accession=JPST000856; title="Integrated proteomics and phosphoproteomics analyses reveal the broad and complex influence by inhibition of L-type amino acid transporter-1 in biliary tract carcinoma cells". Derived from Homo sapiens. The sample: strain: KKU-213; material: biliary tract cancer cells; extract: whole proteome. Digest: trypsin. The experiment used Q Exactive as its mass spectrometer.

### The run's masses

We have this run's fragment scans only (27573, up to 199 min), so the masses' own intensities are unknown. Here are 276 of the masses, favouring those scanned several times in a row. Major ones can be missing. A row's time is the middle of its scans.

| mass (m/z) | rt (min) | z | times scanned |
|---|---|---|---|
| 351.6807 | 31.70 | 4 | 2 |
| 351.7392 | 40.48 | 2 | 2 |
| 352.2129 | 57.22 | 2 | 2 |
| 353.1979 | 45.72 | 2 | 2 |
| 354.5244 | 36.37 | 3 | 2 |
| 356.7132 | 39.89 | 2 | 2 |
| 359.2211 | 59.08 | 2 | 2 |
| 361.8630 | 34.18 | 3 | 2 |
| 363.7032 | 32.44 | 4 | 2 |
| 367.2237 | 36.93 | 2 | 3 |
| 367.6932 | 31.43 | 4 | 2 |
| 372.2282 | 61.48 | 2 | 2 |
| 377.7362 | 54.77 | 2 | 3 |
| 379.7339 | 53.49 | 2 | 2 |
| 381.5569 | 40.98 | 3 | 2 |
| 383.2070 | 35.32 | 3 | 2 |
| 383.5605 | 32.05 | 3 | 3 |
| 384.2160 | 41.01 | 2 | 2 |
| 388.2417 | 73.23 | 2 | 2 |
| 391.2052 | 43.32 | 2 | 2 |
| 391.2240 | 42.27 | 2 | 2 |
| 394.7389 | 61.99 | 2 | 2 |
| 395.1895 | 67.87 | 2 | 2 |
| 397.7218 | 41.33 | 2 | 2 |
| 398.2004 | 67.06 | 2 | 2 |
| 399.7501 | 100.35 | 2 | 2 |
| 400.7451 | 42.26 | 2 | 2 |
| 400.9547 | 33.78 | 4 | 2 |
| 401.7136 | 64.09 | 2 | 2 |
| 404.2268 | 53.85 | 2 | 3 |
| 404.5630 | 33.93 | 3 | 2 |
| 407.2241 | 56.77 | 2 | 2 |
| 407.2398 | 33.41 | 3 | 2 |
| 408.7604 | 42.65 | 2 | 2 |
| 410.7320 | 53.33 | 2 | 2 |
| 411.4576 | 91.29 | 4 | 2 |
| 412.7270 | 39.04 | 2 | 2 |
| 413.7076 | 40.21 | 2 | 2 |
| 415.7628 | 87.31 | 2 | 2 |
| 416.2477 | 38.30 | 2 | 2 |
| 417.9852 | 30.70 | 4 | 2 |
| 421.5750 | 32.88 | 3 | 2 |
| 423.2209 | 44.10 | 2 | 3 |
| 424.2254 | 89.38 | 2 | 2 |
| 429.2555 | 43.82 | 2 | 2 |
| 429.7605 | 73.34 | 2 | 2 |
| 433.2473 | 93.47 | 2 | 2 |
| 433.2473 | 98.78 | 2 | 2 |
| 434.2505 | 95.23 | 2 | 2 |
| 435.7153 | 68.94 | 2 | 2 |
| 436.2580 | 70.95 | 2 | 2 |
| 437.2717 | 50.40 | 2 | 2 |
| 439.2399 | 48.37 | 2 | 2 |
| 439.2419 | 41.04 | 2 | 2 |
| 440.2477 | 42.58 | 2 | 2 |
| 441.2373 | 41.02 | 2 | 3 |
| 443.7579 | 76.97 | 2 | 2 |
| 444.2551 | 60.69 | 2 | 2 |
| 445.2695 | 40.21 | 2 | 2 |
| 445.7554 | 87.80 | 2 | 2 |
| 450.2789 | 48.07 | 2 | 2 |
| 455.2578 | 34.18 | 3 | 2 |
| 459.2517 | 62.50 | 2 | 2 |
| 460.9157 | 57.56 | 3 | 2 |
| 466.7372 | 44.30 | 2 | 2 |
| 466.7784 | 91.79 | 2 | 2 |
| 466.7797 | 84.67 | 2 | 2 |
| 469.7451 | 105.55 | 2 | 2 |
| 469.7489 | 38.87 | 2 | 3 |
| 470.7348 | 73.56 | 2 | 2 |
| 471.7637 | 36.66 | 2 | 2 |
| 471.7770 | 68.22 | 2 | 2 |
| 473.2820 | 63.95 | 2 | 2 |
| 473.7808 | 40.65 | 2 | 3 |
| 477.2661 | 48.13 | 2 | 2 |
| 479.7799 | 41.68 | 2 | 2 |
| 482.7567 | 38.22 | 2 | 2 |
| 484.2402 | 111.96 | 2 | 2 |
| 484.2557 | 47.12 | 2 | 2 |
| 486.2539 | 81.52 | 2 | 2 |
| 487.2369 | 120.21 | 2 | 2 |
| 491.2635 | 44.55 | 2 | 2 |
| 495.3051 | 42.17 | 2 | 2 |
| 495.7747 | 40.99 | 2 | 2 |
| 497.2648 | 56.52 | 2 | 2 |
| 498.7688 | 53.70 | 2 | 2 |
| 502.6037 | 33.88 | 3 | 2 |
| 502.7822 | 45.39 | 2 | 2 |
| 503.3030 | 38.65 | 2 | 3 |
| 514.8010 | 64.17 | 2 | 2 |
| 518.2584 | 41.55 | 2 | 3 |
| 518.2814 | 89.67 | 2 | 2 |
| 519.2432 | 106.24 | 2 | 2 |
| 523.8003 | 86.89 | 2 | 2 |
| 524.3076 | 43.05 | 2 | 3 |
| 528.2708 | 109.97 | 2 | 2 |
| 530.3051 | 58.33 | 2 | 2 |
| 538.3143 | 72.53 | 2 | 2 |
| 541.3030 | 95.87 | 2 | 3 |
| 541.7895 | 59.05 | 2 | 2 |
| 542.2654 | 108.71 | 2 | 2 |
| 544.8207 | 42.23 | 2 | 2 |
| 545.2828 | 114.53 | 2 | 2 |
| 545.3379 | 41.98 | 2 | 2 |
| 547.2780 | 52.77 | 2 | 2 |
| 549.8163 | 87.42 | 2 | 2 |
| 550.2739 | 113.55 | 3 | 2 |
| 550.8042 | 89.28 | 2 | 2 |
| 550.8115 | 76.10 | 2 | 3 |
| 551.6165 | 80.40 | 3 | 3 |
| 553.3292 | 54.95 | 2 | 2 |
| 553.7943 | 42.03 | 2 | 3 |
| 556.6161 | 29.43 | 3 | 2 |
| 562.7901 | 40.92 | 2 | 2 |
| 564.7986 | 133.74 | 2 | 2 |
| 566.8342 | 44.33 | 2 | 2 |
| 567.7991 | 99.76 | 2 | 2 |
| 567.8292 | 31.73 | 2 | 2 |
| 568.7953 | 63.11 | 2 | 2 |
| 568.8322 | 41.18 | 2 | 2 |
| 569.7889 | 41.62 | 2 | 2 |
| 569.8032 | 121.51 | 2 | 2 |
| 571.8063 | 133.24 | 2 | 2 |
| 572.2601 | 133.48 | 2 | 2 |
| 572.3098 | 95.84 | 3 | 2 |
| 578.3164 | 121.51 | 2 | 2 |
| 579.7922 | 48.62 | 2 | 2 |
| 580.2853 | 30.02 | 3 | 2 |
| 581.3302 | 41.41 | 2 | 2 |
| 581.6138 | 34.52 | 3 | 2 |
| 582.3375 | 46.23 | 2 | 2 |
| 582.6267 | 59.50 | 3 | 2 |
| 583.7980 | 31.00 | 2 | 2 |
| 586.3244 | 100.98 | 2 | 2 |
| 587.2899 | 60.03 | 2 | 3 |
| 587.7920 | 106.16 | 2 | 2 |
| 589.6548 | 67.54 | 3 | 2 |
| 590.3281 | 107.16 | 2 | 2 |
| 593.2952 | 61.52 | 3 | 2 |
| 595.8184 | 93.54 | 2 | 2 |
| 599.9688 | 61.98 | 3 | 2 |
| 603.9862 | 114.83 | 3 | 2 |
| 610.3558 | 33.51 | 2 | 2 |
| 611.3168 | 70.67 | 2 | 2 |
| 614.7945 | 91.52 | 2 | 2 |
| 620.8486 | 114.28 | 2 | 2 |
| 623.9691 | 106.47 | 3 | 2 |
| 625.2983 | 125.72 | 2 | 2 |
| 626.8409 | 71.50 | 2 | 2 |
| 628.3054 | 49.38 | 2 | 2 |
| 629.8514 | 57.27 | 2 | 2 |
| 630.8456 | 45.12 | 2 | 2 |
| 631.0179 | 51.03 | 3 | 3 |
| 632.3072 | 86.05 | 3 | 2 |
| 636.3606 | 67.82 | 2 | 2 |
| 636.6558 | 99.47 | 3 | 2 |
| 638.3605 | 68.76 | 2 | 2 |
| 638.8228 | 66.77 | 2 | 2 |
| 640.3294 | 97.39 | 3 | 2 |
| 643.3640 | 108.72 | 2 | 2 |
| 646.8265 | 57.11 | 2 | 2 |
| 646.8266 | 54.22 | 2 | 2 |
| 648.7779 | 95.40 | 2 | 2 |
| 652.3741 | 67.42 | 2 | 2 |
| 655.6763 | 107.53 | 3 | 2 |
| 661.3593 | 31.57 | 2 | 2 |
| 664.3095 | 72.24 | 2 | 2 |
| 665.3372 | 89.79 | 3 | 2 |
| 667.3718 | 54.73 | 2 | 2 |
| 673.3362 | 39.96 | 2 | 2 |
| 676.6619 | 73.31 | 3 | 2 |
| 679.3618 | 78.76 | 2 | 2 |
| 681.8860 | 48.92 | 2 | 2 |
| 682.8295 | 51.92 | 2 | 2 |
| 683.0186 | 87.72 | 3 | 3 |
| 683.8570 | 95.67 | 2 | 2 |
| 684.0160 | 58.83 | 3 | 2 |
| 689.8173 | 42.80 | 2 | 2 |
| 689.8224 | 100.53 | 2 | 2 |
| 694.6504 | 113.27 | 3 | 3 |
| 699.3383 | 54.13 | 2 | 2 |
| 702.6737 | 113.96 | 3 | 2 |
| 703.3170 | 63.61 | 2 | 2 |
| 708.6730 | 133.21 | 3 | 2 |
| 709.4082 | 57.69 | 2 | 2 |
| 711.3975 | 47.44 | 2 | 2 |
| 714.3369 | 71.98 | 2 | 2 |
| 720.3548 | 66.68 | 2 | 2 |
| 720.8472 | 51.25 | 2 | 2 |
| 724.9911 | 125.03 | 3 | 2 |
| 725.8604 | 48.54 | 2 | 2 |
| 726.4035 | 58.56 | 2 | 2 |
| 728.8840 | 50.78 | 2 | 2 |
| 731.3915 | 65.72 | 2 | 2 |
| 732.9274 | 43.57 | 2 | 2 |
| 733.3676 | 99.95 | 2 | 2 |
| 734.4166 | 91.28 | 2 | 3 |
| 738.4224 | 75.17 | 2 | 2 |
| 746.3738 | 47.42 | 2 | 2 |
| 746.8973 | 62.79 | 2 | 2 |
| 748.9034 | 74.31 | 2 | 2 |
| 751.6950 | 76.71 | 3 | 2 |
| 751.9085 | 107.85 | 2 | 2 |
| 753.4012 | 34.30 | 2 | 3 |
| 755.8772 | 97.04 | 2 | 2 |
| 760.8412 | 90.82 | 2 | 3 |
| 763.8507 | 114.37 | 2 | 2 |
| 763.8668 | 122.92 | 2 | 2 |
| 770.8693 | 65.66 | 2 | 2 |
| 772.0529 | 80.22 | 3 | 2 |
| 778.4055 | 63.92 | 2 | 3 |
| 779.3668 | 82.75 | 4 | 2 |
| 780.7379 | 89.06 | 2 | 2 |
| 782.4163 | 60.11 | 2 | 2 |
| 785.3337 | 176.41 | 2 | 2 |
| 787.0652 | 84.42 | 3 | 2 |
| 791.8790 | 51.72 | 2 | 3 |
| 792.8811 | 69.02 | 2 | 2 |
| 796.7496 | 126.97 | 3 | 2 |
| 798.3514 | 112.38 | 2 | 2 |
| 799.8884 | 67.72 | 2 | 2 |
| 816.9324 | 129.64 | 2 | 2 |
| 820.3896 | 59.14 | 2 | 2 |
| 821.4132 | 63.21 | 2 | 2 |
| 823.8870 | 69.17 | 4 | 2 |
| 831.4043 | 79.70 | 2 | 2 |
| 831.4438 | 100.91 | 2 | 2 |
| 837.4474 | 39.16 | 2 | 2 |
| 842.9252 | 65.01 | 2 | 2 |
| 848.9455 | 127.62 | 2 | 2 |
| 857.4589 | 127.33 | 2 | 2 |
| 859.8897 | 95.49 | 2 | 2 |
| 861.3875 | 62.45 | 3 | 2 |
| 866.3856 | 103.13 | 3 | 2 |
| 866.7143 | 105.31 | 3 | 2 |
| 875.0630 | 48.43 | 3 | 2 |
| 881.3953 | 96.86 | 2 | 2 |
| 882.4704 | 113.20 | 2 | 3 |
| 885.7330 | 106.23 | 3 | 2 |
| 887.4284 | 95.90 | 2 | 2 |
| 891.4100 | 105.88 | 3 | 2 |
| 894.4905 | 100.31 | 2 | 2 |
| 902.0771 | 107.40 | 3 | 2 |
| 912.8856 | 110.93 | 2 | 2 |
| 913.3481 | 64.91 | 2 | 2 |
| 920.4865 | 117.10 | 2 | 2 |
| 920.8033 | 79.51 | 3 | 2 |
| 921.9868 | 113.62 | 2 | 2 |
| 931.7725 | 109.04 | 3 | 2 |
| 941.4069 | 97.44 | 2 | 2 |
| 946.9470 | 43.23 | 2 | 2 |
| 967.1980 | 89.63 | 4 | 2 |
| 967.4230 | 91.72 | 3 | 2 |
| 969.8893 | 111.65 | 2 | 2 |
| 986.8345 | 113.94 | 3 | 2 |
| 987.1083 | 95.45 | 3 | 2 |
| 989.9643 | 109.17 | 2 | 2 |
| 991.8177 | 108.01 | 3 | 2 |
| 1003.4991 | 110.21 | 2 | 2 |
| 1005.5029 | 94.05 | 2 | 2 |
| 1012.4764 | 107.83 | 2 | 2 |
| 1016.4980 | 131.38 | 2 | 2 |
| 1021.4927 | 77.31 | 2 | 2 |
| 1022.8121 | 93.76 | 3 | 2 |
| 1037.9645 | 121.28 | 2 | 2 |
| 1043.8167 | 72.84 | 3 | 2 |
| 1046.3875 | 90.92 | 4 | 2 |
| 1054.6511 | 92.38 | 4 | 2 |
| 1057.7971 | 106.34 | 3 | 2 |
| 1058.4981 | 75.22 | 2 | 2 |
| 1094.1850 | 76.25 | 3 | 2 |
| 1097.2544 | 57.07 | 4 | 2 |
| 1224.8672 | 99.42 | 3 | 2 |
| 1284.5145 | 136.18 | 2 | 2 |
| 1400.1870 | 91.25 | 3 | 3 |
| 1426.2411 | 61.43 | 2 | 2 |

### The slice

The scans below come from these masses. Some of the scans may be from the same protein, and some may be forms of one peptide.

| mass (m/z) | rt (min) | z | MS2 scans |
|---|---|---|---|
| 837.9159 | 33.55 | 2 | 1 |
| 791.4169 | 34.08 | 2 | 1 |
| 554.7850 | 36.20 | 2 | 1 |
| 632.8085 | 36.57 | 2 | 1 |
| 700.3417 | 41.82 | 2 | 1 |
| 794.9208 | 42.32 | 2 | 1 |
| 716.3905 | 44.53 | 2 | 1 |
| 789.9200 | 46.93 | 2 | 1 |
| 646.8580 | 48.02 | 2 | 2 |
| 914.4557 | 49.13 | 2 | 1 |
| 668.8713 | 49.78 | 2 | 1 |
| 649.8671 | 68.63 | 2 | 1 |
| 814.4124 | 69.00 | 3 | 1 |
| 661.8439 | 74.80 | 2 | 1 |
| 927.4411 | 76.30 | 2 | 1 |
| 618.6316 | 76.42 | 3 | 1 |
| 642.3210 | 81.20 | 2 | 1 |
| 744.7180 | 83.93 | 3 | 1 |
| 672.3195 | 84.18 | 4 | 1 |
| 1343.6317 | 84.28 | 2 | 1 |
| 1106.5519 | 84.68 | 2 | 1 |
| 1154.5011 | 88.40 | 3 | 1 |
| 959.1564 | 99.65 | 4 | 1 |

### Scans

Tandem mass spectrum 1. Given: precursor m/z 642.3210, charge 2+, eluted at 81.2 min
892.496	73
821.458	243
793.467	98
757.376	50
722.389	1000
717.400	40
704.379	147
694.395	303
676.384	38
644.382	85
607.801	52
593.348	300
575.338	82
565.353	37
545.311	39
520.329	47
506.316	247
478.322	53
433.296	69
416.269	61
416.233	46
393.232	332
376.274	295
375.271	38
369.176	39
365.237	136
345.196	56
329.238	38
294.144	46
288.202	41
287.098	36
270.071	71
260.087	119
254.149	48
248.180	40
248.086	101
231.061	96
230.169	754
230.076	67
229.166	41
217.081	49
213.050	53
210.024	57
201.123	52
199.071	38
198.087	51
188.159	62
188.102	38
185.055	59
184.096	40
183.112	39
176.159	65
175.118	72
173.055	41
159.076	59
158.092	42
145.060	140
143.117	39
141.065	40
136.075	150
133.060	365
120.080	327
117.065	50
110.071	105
Sequence: (+229.16)-YLSEVASGDN
Posterior probability: 99%
Lower-ranked matches: none in contention
From: 14-3-3 protein beta/alpha (YWHAB, P31946)
Peak identities:
ion	m/z
y1	133.06
y2	248.09
b1	393.23
b2	506.32
b3	593.35
b4	722.39
b5	821.46
b6	892.50
y2-H2O	230.08
y2-NH3	231.06
y3-H2O	287.10
b3-H2O	575.34
b4-H2O	704.38
a1	365.24
a2	478.32
a3	565.35
a4	694.40
a5	793.47
int(SG-CO)	117.07
int(AS-H2O)	141.07
int(SG)	145.06
int(AS)	159.08
int(GD)	173.06
int(LS-H2O)	183.11
int(SE-H2O)	199.07
int(LS)	201.12
int(SE)	217.08
int(SGD)	260.09
Y immonium	136.08
whole tag	230.17

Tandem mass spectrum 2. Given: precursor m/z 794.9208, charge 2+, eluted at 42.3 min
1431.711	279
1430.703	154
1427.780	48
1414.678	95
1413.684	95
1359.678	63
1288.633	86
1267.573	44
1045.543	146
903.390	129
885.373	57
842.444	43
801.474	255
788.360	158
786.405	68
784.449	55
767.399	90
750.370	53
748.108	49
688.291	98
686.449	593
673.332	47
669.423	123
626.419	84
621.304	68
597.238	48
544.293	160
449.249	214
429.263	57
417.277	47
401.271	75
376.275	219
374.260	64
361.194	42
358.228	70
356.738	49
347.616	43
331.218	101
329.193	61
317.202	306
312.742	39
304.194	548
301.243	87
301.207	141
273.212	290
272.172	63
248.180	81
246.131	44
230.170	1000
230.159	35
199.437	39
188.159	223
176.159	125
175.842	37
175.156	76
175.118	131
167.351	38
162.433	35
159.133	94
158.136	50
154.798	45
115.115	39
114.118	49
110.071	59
Sequence: (+229.16)-AGADEDDK(+229.16)GPR
Posterior probability: 99%
Lower-ranked matches: none in contention
From: Bromodomain-containing protein 2 (BRD2, P25440)
Peak identities:
ion	m/z
y1	175.12
y2	272.17
y3	329.19
y4	686.45
y5	801.47
y7	1045.54
y10	1288.63
b1	301.21
b2	358.23
b3	429.26
b4	544.29
b5	673.33
b6	788.36
b7	903.39
y4-NH3	669.42
y5-NH3	784.45
b7-H2O	885.37
a1	273.21
a3	401.27
parent-NH3 2+	786.41
whole tag	230.17

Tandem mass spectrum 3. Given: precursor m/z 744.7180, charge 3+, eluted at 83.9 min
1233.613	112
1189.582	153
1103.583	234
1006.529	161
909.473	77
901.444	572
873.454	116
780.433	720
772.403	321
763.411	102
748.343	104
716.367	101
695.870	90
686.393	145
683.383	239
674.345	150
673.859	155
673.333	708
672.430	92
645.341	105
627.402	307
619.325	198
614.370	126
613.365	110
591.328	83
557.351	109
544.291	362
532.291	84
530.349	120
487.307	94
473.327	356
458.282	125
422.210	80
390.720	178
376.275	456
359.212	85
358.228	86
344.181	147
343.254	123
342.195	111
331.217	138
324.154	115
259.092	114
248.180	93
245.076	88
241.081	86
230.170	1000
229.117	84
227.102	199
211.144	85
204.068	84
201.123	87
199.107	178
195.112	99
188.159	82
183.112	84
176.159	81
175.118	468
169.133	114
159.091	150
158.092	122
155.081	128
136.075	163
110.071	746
Sequence: (+229.16)-GAADEVEVEPPEPPGPVASR
Posterior probability: 99%
Lower-ranked matches: none in contention
From: NFATC2-interacting protein (NFATC2IP, Q8NCF5)
Peak identities:
ion	m/z
y1	175.12
y7	683.38
y7 2+	342.20
y8	780.43
y8 2+	390.72
y9	909.47
y10	1006.53
y11	1103.58
b2	358.23
b4	544.29
b5	673.33
b6	772.40
b7	901.44
y1-NH3	158.09
y8-NH3	763.41
a5	645.34
a7	873.45
int(EPP)	324.15
whole tag	230.17

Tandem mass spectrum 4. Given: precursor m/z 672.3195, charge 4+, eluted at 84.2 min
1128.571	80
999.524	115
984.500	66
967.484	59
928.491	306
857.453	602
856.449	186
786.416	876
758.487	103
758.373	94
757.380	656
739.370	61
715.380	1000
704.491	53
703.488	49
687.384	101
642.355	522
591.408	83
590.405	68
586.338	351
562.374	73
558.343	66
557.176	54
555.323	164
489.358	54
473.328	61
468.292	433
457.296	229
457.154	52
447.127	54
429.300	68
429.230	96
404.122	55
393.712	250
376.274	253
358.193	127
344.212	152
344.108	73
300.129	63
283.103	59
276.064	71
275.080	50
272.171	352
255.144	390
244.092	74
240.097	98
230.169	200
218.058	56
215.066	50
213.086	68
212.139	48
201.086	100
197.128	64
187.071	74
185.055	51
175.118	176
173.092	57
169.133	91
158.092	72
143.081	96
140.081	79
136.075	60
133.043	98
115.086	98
Sequence: (+229.16)-NLEEAAAAEQGGGC(+57.02)DQVDSSPVPR
Posterior probability: 99%
Lower-ranked matches: none in contention
From: Inner nuclear membrane protein Man1 (LEMD3, Q9Y2U8)
Peak identities:
ion	m/z
y1	175.12
y2	272.17
y4	468.29
y5	555.32
y6	642.36
y7	757.38
y8	856.45
y9	984.50
b1	344.21
b2	457.30
b3	586.34
b4	715.38
b5	786.42
b6	857.45
b7	928.49
b8	999.52
b9	1128.57
y1-NH3	158.09
y2-NH3	255.14
y7-H2O	739.37
y9-NH3	967.48
a2	429.30
a3	558.34
a4	687.38
int(AA-CO)	115.09
int(AA)	143.08
int(PV-CO)	169.13
int(EA-CO)	173.09
int(PV)	197.13
int(EA)	201.09
int(GC(+57.02))	218.06
int(DQ)	244.09
int(GGC(+57.02))	275.08
int(C(+57.02)D)	276.06
int(QGGG)	300.13
int(C(+57.02)DQ)	404.12
C(cam) immonium	133.04
whole tag	230.17

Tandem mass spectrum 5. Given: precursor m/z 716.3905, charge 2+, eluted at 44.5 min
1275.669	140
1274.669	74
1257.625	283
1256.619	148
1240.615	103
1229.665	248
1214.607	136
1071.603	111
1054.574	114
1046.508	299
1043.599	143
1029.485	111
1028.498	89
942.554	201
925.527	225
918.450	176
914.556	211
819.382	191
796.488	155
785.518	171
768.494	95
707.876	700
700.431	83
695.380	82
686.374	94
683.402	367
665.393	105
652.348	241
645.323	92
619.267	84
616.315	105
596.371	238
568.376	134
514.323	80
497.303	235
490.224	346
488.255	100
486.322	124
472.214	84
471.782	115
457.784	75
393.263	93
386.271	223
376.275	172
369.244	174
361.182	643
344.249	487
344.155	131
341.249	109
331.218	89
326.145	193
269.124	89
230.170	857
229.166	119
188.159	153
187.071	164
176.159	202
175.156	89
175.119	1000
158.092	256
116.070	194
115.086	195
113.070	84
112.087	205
Sequence: (+229.16)-RQVSIEEGER
Posterior probability: 99%
Lower-ranked matches: none in contention
From: Ras-related protein Rab-6A (RAB6A, P20340) (or a close relative)
Peak identities:
ion	m/z
y1	175.12
y3	361.18
y4	490.22
y5	619.27
y7	819.38
y8	918.45
y9	1046.51
b1	386.27
b2	514.32
b4	700.43
b6	942.55
b6 2+	471.78
b7	1071.60
y1-NH3	158.09
y3-NH3	344.16
y4-H2O	472.21
y9-H2O	1028.50
y9-NH3	1029.49
b2-NH3	497.30
b3-NH3	596.37
b4-NH3	683.40
b5-NH3	796.49
b6-NH3	925.53
b7-NH3	1054.57
a6	914.56
a7	1043.60
parent-NH3 2+	707.88
int(EG)	187.07
R-NH3 immonium	112.09
whole tag	230.17

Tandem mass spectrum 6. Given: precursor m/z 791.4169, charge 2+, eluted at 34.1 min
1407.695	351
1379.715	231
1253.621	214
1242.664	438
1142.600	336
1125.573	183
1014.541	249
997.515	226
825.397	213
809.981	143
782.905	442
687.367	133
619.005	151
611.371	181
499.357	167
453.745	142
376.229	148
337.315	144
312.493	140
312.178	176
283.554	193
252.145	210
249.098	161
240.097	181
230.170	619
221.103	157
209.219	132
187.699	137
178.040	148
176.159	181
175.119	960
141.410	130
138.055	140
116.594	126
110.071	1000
Sequence: (+229.16)-LREEEQQQHR
Posterior probability: 99%
Lower-ranked matches: none in contention
From: Inner nuclear membrane protein Man1 (LEMD3, Q9Y2U8)
Peak identities:
ion	m/z
y1	175.12
y2	312.18
y6	825.40
b2	499.36
b6	1014.54
b7	1142.60
b3-NH3	611.37
b6-NH3	997.52
b7-NH3	1125.57
b8-NH3	1253.62
parent-NH3 2+	782.91
H immonium	110.07
whole tag	230.17

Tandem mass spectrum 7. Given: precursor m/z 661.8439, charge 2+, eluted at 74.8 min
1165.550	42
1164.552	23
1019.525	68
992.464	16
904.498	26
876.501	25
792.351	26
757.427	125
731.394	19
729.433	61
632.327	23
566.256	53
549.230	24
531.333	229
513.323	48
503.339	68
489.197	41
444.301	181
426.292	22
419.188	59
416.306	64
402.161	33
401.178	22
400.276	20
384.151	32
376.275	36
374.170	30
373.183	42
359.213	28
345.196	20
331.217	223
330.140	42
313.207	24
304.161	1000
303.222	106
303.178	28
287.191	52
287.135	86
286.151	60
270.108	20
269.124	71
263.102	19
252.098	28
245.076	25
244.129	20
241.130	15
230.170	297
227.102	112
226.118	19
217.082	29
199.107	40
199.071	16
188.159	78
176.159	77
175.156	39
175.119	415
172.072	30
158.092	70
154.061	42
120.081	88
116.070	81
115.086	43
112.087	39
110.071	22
Sequence: (+229.16)-TLSPEFN(+0.98)ER
Posterior probability: 99%
Lower-ranked matches: none in contention
From: Extended synaptotagmin-1 (ESYT1, Q9BSJ8)
Peak identities:
ion	m/z
y1	175.12
y2	304.16
y3	419.19
y4	566.26
y6	792.35
y8	992.46
b1	331.22
b2	444.30
b3	531.33
b5	757.43
b6	904.50
b7	1019.53
y1-NH3	158.09
y2-H2O	286.15
y2-NH3	287.14
y3-H2O	401.18
y3-NH3	402.16
y4-NH3	549.23
b2-H2O	426.29
b3-H2O	513.32
a1	303.22
a2	416.31
a3	503.34
a5	729.43
a6	876.50
int(PE-CO)	199.11
int(N(+0.98)E-CO)	217.08
int(PE)	227.10
int(N(+0.98)E)	245.08
int(FN(+0.98))	263.10
int(PEF)	374.17
int(PEFN(+0.98))	489.20
R-NH3 immonium	112.09
F immonium	120.08
whole tag	230.17

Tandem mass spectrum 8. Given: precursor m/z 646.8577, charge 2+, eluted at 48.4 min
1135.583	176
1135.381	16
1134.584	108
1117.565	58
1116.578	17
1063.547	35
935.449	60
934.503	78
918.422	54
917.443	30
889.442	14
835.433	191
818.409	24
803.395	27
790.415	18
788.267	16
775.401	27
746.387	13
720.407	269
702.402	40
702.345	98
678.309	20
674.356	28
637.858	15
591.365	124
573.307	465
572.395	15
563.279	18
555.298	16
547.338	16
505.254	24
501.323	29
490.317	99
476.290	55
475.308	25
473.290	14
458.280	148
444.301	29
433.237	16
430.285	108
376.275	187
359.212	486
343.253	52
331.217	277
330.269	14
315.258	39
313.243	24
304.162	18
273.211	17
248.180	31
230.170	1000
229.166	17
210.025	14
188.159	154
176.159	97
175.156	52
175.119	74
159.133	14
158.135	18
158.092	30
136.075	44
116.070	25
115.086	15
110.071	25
Sequence: (+229.16)-EVN(+0.98)ETNK(+229.16)
Posterior probability: 99%
Lower-ranked matches: none in contention
From: E3 ubiquitin-protein ligase TRIM33 (TRIM33, Q9UPN9)
Peak identities:
ion	m/z
y1	376.28
y2	490.32
y3	591.37
y4	720.41
y5	835.43
y6	934.50
b1	359.21
b2	458.28
b3	573.31
b4	702.35
b5	803.40
b6	917.44
y2-NH3	473.29
y4-H2O	702.40
y5-NH3	818.41
b3-H2O	555.30
a1	331.22
a2	430.29
a4	674.36
a5	775.40
a6	889.44
parent-H2O 2+	637.86
whole tag	230.17

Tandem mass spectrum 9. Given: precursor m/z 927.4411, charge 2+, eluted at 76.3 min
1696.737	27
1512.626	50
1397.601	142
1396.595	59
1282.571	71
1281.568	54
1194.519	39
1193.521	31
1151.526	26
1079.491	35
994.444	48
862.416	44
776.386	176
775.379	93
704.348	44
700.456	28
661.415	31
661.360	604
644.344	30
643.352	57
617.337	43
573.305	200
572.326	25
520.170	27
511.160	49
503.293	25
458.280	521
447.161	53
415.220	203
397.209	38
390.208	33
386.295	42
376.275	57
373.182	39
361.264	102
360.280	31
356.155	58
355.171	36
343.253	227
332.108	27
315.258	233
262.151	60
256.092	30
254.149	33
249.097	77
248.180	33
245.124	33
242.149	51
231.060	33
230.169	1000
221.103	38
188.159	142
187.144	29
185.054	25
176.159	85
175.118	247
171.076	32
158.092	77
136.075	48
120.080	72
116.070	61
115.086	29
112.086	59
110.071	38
Sequence: (+229.16)-LN(+0.98)DMASTDDGTLQSR
Posterior probability: 99%
Lower-ranked matches: none in contention
From: Ran-binding protein 3 (RANBP3, Q9H6Z4)
Peak identities:
ion	m/z
y1	175.12
y2	262.15
y3	390.21
y4	503.29
y6	661.36
y7	776.39
y10	1079.49
y12	1281.57
y13	1396.60
b1	343.25
b2	458.28
b3	573.31
b4	704.35
b5	775.38
b6	862.42
b9	1193.52
y1-NH3	158.09
y2-NH3	245.12
y3-NH3	373.18
y6-H2O	643.35
a1	315.26
int(N(+0.98)D)	231.06
int(LQ)	242.15
int(TDD)	332.11
R-NH3 immonium	112.09
whole tag	230.17
b9 isotope	1194.52
y12 isotope	1282.57

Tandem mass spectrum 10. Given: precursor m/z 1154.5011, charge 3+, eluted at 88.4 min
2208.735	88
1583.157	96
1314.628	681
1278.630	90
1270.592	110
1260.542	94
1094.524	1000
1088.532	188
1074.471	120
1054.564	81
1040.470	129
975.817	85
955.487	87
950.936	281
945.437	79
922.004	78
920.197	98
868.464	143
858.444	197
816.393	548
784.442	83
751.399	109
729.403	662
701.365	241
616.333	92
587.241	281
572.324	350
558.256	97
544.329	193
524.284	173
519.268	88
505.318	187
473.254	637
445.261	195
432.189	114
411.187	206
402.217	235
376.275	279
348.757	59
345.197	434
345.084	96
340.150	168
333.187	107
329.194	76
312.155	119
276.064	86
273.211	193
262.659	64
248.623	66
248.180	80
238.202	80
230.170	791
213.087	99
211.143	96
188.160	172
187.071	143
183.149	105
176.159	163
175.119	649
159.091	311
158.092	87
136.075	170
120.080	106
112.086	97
Sequence: (+229.16)-DGAVEDEEGEGEDGEERDPETEEPLWASR
Posterior probability: 99%
Lower-ranked matches: none in contention
From: Inner nuclear membrane protein Man1 (LEMD3, Q9Y2U8)
Peak identities:
ion	m/z
y1	175.12
y3	333.19
y4	519.27
y6	729.40
y7	858.44
y9	1088.53
y11	1314.63
y16 2+	950.94
b1	345.20
b2	402.22
b3	473.25
b4	572.32
b5	701.37
b6	816.39
b7	945.44
b8	1074.47
b10	1260.54
y1-NH3	158.09
a3	445.26
a4	544.33
int(PL-CO)	183.15
int(EG)	187.07
int(PL)	211.14
int(DP)	213.09
R-NH3 immonium	112.09
W immonium	159.09
whole tag	230.17

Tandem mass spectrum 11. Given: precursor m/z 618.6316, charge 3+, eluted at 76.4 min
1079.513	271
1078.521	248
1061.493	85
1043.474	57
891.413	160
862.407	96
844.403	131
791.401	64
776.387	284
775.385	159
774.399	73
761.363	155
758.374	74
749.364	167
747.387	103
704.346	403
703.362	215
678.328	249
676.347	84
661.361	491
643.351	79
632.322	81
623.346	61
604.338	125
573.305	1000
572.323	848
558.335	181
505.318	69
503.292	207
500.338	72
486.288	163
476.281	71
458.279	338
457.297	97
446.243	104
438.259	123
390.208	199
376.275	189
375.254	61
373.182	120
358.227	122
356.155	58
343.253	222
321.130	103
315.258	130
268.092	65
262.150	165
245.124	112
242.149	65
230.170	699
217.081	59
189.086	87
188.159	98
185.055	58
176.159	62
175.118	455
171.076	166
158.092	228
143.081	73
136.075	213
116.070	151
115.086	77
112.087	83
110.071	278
Same neutral mass as scan 9, in a different charge state and at about the same time. Shared peaks include scan 9's b5, b6, y1, y2, y3, y4, y6 and y7.
Sequence: (+229.16)-LN(+0.98)DMASTDDGTLQSR
Posterior probability: 95%
Lower-ranked matches: none in contention
From: Ran-binding protein 3 (RANBP3, Q9H6Z4)
Peak identities:
ion	m/z
y1	175.12
y2	262.15
y3	390.21
y4	503.29
y5	604.34
y6	661.36
y7	776.39
y8	891.41
b1	343.25
b2	458.28
b3	573.31
b4	704.35
b5	775.39
b6	862.41
y1-NH3	158.09
y2-NH3	245.12
y3-NH3	373.18
y6-H2O	643.35
b6-H2O	844.40
a1	315.26
a4	676.35
a5	747.39
int(ST-H2O)	171.08
int(ST)	189.09
int(TD)	217.08
int(LQ)	242.15
R-NH3 immonium	112.09
whole tag	230.17

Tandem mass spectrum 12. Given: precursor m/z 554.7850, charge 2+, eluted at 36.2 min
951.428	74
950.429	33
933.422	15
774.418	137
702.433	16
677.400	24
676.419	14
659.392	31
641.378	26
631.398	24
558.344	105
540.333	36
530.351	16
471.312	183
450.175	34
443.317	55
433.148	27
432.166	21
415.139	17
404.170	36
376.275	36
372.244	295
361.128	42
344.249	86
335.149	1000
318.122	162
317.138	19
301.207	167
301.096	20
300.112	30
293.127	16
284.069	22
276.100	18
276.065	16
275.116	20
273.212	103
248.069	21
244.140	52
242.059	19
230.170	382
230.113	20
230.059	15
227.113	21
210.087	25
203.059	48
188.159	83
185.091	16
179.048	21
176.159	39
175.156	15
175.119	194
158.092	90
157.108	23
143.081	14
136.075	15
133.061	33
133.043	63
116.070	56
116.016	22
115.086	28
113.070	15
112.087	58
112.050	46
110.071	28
Sequence: (+229.16)-AAVSTN(+0.98)C(+57.02)R
Posterior probability: 99%
Lower-ranked matches: none in contention
From: Ribonuclease P protein subunit p30 (RPP30, P78346)
Peak identities:
ion	m/z
y1	175.12
y2	335.15
y3	450.18
b1	301.21
b2	372.24
b3	471.31
b4	558.34
b5	659.39
b6	774.42
y1-H2O	157.11
y1-NH3	158.09
y2-H2O	317.14
y2-NH3	318.12
y3-H2O	432.17
y3-NH3	433.15
b4-H2O	540.33
b5-H2O	641.38
a1	273.21
a2	344.25
a3	443.32
a4	530.35
a5	631.40
int(N(+0.98)C(+57.02)-CO)	248.07
int(N(+0.98)C(+57.02))	276.07
R-NH3 immonium	112.09
C(cam) immonium	133.04
whole tag	230.17

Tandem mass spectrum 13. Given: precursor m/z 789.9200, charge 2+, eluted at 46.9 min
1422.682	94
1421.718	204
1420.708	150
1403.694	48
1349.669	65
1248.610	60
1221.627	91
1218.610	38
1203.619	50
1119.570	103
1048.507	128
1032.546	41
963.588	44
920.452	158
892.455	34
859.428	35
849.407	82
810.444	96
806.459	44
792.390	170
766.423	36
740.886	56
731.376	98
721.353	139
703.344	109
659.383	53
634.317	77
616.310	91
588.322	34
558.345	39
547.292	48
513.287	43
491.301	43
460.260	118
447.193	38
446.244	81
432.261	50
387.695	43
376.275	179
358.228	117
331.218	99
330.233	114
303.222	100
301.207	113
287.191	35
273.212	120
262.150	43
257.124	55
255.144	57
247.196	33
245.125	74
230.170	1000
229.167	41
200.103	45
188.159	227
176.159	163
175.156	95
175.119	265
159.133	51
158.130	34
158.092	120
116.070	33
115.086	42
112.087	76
Sequence: (+229.16)-TESSSAQQVAVSR
Posterior probability: 99%
Lower-ranked matches: none in contention
From: Bromodomain-containing protein 2 (BRD2, P25440)
Peak identities:
ion	m/z
y1	175.12
y2	262.15
y4	432.26
y6	659.38
y10	1032.55
y11	1119.57
y12	1248.61
b1	331.22
b2	460.26
b3	547.29
b4	634.32
b5	721.35
b6	792.39
b7	920.45
b8	1048.51
b10	1218.61
y1-NH3	158.09
y2-NH3	245.13
b4-H2O	616.31
b5-H2O	703.34
a1	303.22
a7	892.46
R-NH3 immonium	112.09
whole tag	230.17

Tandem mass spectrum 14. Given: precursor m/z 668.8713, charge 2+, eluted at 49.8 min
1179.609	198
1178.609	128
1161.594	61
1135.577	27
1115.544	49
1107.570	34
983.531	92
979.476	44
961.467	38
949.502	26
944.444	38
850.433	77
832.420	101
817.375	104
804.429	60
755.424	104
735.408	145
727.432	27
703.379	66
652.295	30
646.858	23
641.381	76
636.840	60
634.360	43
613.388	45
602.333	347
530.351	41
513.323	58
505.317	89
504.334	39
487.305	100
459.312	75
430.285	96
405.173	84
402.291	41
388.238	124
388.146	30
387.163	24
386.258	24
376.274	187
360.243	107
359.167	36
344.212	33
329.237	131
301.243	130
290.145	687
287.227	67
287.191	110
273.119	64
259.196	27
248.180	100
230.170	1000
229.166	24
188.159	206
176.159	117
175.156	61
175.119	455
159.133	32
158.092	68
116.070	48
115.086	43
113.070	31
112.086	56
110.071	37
Sequence: (+229.16)-GTVN(+0.98)TEEK(+229.16)
Posterior probability: 99%
Lower-ranked matches: none in contention
From: RNA-binding protein 25 (RBM25, P49756)
Peak identities:
ion	m/z
y1	376.27
y2	505.32
y3	634.36
y4	735.41
y5	850.43
y6	949.50
b1	287.19
b2	388.24
b3	487.31
b4	602.33
b5	703.38
b6	832.42
b7	961.47
b7-NH3	944.44
a1	259.20
a2	360.24
a3	459.31
a6	804.43
whole tag	230.17

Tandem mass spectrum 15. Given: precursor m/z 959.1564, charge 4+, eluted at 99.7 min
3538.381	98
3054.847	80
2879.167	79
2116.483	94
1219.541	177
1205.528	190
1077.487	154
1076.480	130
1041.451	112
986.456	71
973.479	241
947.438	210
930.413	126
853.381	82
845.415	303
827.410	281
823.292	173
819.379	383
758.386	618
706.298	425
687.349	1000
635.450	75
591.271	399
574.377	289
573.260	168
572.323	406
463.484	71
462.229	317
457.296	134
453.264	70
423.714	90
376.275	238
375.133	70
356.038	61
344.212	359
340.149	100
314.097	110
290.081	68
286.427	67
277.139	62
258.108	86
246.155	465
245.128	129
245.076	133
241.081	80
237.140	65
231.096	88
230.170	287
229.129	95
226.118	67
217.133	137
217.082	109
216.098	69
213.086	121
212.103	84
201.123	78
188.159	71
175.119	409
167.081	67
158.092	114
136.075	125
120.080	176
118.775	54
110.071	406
Sequence: (+229.16)-NIDDASQMDLFHRDS(+79.97)DDDQTEEQLDESEAR
Posterior probability: 60%
Lower-ranked matches: (+229.16)-NIDDASQMDLFHRDSDDDQT(+79.97)EEQLDESEAR, probability 40%
From: Claspin (CLSPN, Q9HAW4)
Peak identities (best match):
ion	m/z
y1	175.12
y2	246.16
y4	462.23
y5	591.27
y6	706.30
y7	819.38
y8	947.44
y9	1076.48
y10	1205.53
b1	344.21
b2	457.30
b3	572.32
b4	687.35
b5	758.39
b6	845.42
b7	973.48
b9	1219.54
y1-NH3	158.09
y2-NH3	229.13
y5-H2O	573.26
y8-NH3	930.41
b6-H2O	827.41
int(TE-H2O)	213.09
int(SQ)	216.10
int(ES)	217.08
int(TE)	231.10
int(DE)	245.08
int(EQ)	258.11
int(QMD)	375.13
H immonium	110.07
F immonium	120.08
whole tag	230.17
y9 isotope	1077.49

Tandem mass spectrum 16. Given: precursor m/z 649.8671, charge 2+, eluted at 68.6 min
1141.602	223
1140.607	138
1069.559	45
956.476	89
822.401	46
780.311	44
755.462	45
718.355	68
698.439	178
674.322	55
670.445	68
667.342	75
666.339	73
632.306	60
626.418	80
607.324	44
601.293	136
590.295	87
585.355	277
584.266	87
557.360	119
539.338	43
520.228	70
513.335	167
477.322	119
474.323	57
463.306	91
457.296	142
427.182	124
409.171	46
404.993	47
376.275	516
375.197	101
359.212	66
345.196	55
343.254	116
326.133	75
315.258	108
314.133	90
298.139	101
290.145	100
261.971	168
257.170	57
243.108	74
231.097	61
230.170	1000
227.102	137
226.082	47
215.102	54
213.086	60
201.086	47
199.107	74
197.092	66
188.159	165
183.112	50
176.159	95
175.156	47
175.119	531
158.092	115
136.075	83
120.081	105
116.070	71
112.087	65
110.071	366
Sequence: (+229.16)-INQLPEAER
Posterior probability: 99%
Lower-ranked matches: none in contention
From: Transmembrane protein 126A (TMEM126A, Q9H061)
Peak identities:
ion	m/z
y1	175.12
y3	375.20
y5	601.29
y8	956.48
b1	343.25
b2	457.30
b3	585.36
b4	698.44
y1-NH3	158.09
y5-NH3	584.27
a1	315.26
a3	557.36
a4	670.45
int(PEA)	298.14
int(PEAE)	427.18
R-NH3 immonium	112.09
whole tag	230.17

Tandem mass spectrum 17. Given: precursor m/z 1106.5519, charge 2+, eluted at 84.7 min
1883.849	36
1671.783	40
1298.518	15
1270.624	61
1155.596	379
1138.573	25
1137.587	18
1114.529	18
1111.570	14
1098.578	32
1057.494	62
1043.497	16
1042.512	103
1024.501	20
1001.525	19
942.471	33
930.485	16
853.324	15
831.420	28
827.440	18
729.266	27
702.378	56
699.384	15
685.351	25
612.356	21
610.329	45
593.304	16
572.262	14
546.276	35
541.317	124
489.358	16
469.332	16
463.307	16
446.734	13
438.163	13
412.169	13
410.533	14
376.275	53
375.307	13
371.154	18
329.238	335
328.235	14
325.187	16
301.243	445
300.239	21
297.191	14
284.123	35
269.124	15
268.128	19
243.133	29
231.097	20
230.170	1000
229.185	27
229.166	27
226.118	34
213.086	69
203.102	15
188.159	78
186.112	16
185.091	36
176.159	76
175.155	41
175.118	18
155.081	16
Sequence: (+229.16)-VPDASQDDGPAVERPSTEL
Posterior probability: 99%
Lower-ranked matches: none in contention
From: Prostaglandin G/H synthase 1 (PTGS1, P23219)
Peak identities:
ion	m/z
y5	546.28
y6	702.38
y7	831.42
y8	930.49
y9	1001.53
y10	1098.58
y11	1155.60
y12	1270.62
y16	1671.78
y18	1883.85
b1	329.24
b3	541.32
b4	612.36
b5	699.38
b6	827.44
b7	942.47
b8	1057.49
b9	1114.53
y2-H2O	243.13
y6-NH3	685.35
y11-H2O	1137.59
y11-NH3	1138.57
a1	301.24
int(GP)	155.08
int(PS)	185.09
int(TE-CO)	203.10
int(PD)	213.09
int(GPA)	226.12
int(TE)	231.10
int(PDA)	284.12
int(GPAV)	325.19
int(PDAS)	371.15
whole tag	230.17

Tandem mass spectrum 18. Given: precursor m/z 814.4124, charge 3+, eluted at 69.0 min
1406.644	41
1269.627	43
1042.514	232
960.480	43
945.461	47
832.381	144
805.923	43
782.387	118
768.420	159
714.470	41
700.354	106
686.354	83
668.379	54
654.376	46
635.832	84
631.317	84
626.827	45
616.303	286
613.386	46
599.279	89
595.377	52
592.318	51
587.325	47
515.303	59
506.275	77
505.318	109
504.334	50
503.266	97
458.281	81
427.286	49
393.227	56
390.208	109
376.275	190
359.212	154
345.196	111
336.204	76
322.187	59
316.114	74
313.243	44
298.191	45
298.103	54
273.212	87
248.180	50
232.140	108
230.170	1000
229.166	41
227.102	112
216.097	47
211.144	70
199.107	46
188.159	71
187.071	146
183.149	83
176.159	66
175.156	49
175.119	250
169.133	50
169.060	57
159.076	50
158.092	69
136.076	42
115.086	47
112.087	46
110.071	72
Sequence: (+229.16)-DGLRNPETASEPLSEPESQR
Posterior probability: 99%
Lower-ranked matches: none in contention
From: Mitoguardin 2 (MIGA2, Q7L4E1)
Peak identities:
ion	m/z
y1	175.12
y3	390.21
y5	616.30
y7	832.38
y8	945.46
y9	1042.51
b1	345.20
b3	515.30
b4 2+	336.20
b5 2+	393.23
b7 2+	506.28
b9 2+	592.32
b10 2+	635.83
b11 2+	700.35
y1-NH3	158.09
y5-NH3	599.28
b4-NH3	654.38
b5-NH3	768.42
b10-H2O 2+	626.83
R-NH3 immonium	112.09
whole tag	230.17

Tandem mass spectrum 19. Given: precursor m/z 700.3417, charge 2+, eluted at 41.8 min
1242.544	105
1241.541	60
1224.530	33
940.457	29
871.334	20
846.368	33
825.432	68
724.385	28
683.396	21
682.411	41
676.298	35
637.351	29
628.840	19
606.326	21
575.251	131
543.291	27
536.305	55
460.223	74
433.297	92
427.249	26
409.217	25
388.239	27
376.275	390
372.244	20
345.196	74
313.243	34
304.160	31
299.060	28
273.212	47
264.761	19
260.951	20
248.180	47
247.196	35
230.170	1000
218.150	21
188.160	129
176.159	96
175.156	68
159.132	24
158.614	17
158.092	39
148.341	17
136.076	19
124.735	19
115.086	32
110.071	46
Sequence: (+229.16)-DDDTSTC(+57.02)K(+229.16)
Posterior probability: 99%
Lower-ranked matches: none in contention
From: ATPase family AAA domain-containing protein 5 (ATAD5, Q96QE3)
Peak identities:
ion	m/z
y1	376.28
y2	536.31
y3	637.35
y4	724.39
y5	825.43
y6	940.46
b1	345.20
b2	460.22
b3	575.25
b4	676.30
b6-H2O	846.37
whole tag	230.17

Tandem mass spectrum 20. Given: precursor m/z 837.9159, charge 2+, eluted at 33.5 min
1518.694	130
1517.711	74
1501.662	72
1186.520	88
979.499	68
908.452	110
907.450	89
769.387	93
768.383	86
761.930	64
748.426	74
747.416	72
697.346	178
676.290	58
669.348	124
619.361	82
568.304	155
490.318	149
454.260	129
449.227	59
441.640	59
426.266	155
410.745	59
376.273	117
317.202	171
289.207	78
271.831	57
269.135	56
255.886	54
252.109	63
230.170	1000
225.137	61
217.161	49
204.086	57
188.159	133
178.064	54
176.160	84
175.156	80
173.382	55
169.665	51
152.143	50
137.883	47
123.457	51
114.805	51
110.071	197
Sequence: (+229.16)-SHNEAC(+57.02)QENK(+229.16)
Posterior probability: 99%
Lower-ranked matches: none in contention
From: Inner nuclear membrane protein Man1 (LEMD3, Q9Y2U8)
Peak identities:
ion	m/z
y1	376.27
y2	490.32
y3	619.36
y4	747.42
y5	907.45
b1	317.20
b2	454.26
b3	568.30
b4	697.35
b5	768.38
a1	289.21
a2	426.27
a4	669.35
H immonium	110.07
whole tag	230.17

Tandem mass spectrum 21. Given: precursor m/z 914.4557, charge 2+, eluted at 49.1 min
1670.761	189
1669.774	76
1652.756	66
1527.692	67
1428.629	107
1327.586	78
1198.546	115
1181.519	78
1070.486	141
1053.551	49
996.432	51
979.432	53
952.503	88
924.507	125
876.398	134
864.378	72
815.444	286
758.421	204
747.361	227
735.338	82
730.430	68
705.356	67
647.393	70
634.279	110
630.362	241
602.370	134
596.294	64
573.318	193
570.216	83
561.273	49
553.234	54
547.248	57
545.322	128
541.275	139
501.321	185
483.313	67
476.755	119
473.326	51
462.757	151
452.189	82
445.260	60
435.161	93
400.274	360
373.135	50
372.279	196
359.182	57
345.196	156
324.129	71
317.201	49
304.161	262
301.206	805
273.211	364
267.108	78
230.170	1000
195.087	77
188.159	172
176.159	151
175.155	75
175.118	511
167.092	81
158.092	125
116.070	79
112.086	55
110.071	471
Sequence: (+229.16)-AVTEQGHELSNEER
Posterior probability: 99%
Lower-ranked matches: none in contention
From: 14-3-3 protein beta/alpha (YWHAB, P31946)
Peak identities:
ion	m/z
y1	175.12
y2	304.16
y4	547.25
y5	634.28
y6	747.36
y7	876.40
y9	1070.49
y10	1198.55
y11	1327.59
y12	1428.63
y13	1527.69
b1	301.21
b2	400.27
b3	501.32
b4	630.36
b5	758.42
b6	815.44
b7	952.50
b7 2+	476.76
b8 2+	541.28
y1-NH3	158.09
y8-NH3	996.43
y10-NH3	1181.52
b3-H2O	483.31
a1	273.21
a2	372.28
a3	473.33
a4	602.37
a5	730.43
a7	924.51
int(GH-CO)	167.09
int(GH)	195.09
int(HE)	267.11
int(GHE)	324.13
int(NEE)	373.14
int(EQGH)	452.19
H immonium	110.07
R-NH3 immonium	112.09
whole tag	230.17

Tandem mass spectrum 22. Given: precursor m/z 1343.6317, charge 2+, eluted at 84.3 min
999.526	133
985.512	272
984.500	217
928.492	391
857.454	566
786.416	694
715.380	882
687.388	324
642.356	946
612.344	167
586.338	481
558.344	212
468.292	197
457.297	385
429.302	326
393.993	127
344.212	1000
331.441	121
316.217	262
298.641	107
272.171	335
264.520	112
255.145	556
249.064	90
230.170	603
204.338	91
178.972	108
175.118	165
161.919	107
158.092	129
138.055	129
Same neutral mass as scan 4, in a different charge state and at about the same time. Recurring here: scan 4's b6, b7, b8, y1, y2, y4, y6 and y9.
Sequence: (+229.16)-NLEEAAAAEQGGGC(+57.02)DQVDSSPVPR
Posterior probability: 99%
Lower-ranked matches: none in contention
From: Inner nuclear membrane protein Man1 (LEMD3, Q9Y2U8)
Peak identities:
ion	m/z
y1	175.12
y2	272.17
y4	468.29
y6	642.36
y9	984.50
b1	344.21
b2	457.30
b3	586.34
b4	715.38
b5	786.42
b6	857.45
b7	928.49
b8	999.53
y1-NH3	158.09
y2-NH3	255.15
a1	316.22
a2	429.30
a3	558.34
a4	687.39
whole tag	230.17

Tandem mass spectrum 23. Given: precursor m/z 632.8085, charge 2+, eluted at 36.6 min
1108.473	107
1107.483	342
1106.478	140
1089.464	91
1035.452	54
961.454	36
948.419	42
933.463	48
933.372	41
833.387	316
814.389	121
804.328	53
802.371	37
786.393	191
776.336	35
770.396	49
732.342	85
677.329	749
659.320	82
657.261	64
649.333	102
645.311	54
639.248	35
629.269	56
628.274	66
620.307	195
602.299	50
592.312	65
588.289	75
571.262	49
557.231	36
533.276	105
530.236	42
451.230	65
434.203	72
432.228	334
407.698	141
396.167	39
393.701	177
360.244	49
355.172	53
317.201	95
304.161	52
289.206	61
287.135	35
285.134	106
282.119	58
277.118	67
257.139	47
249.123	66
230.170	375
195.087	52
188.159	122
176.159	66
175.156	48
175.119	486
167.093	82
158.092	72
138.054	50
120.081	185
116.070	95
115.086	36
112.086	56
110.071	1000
Sequence: (+229.16)-SDTSGHFER
Posterior probability: 99%
Lower-ranked matches: none in contention
From: Annexin A7 (ANXA7, P20073)
Peak identities:
ion	m/z
y1	175.12
y2	304.16
y3	451.23
y4	588.29
y5	645.31
y6	732.34
y7	833.39
y8	948.42
b1	317.20
b2	432.23
b3	533.28
b4	620.31
b5	677.33
b6	814.39
b6 2+	407.70
b7	961.45
y1-NH3	158.09
y2-NH3	287.14
y3-NH3	434.20
y4-NH3	571.26
b4-H2O	602.30
b5-H2O	659.32
a1	289.21
a4	592.31
a5	649.33
a6	786.39
a7	933.46
int(GH-CO)	167.09
int(GH)	195.09
int(FE-CO)	249.12
int(HF-CO)	257.14
int(FE)	277.12
int(SGH)	282.12
int(HF)	285.13
H immonium	110.07
R-NH3 immonium	112.09
F immonium	120.08
whole tag	230.17

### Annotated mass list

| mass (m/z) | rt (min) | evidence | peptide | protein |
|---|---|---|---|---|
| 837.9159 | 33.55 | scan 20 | (+229.16)-SHNEAC(+57.02)QENK(+229.16) | LEMD3 |
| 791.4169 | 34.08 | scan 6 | (+229.16)-LREEEQQQHR | LEMD3 |
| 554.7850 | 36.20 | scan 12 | (+229.16)-AAVSTN(+0.98)C(+57.02)R | RPP30 |
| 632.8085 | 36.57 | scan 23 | (+229.16)-SDTSGHFER | ANXA7 |
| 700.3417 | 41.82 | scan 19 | (+229.16)-DDDTSTC(+57.02)K(+229.16) | ATAD5 |
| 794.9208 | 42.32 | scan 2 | (+229.16)-AGADEDDK(+229.16)GPR | BRD2 |
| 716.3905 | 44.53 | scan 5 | (+229.16)-RQVSIEEGER | RAB6A (or a close relative) |
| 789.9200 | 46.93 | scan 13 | (+229.16)-TESSSAQQVAVSR | BRD2 |
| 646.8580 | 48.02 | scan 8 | (+229.16)-EVN(+0.98)ETNK(+229.16) | TRIM33 |
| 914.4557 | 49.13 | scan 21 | (+229.16)-AVTEQGHELSNEER | YWHAB |
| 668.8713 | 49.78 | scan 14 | (+229.16)-GTVN(+0.98)TEEK(+229.16) | RBM25 |
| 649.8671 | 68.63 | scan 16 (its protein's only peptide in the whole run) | (+229.16)-INQLPEAER | TMEM126A (rests on one peptide) |
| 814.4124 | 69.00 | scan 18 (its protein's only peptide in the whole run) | (+229.16)-DGLRNPETASEPLSEPESQR | MIGA2 (rests on one peptide) |
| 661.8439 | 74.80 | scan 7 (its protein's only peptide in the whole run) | (+229.16)-TLSPEFN(+0.98)ER | ESYT1 (rests on one peptide) |
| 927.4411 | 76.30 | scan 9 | (+229.16)-LN(+0.98)DMASTDDGTLQSR | RANBP3 |
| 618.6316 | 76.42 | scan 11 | (+229.16)-LN(+0.98)DMASTDDGTLQSR | RANBP3 |
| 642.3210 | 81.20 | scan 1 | (+229.16)-YLSEVASGDN | YWHAB |
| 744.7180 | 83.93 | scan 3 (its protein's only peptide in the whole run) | (+229.16)-GAADEVEVEPPEPPGPVASR | NFATC2IP (rests on one peptide) |
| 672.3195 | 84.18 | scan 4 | (+229.16)-NLEEAAAAEQGGGC(+57.02)DQVDSSPVPR | LEMD3 |
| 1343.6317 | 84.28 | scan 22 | (+229.16)-NLEEAAAAEQGGGC(+57.02)DQVDSSPVPR | LEMD3 |
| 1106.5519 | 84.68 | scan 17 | (+229.16)-VPDASQDDGPAVERPSTEL | PTGS1 |
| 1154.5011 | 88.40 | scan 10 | (+229.16)-DGAVEDEEGEGEDGEERDPETEEPLWASR | LEMD3 |
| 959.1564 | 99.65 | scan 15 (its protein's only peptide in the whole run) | (+229.16)-NIDDASQMDLFHRDS(+79.97)DDDQTEEQLDESEAR (site uncertain) | CLSPN (rests on one peptide) |

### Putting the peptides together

- Scans 1 and 21: 2 peptides of 14-3-3 protein beta/alpha (YWHAB, P31946). These scans cover residues 30-43 and 130-139 of its 246 residues.
- Scans 2 and 13: 2 peptides of Bromodomain-containing protein 2 (BRD2, P25440). These scans cover residues 567-577 and 761-773 of its 801 residues.
- Scans 4, 6, 10, 20 and 22: 4 peptides of Inner nuclear membrane protein Man1 (LEMD3, Q9Y2U8). These scans cover residues 46-55, 214-242, 333-356 and 679-688 of its 911 residues.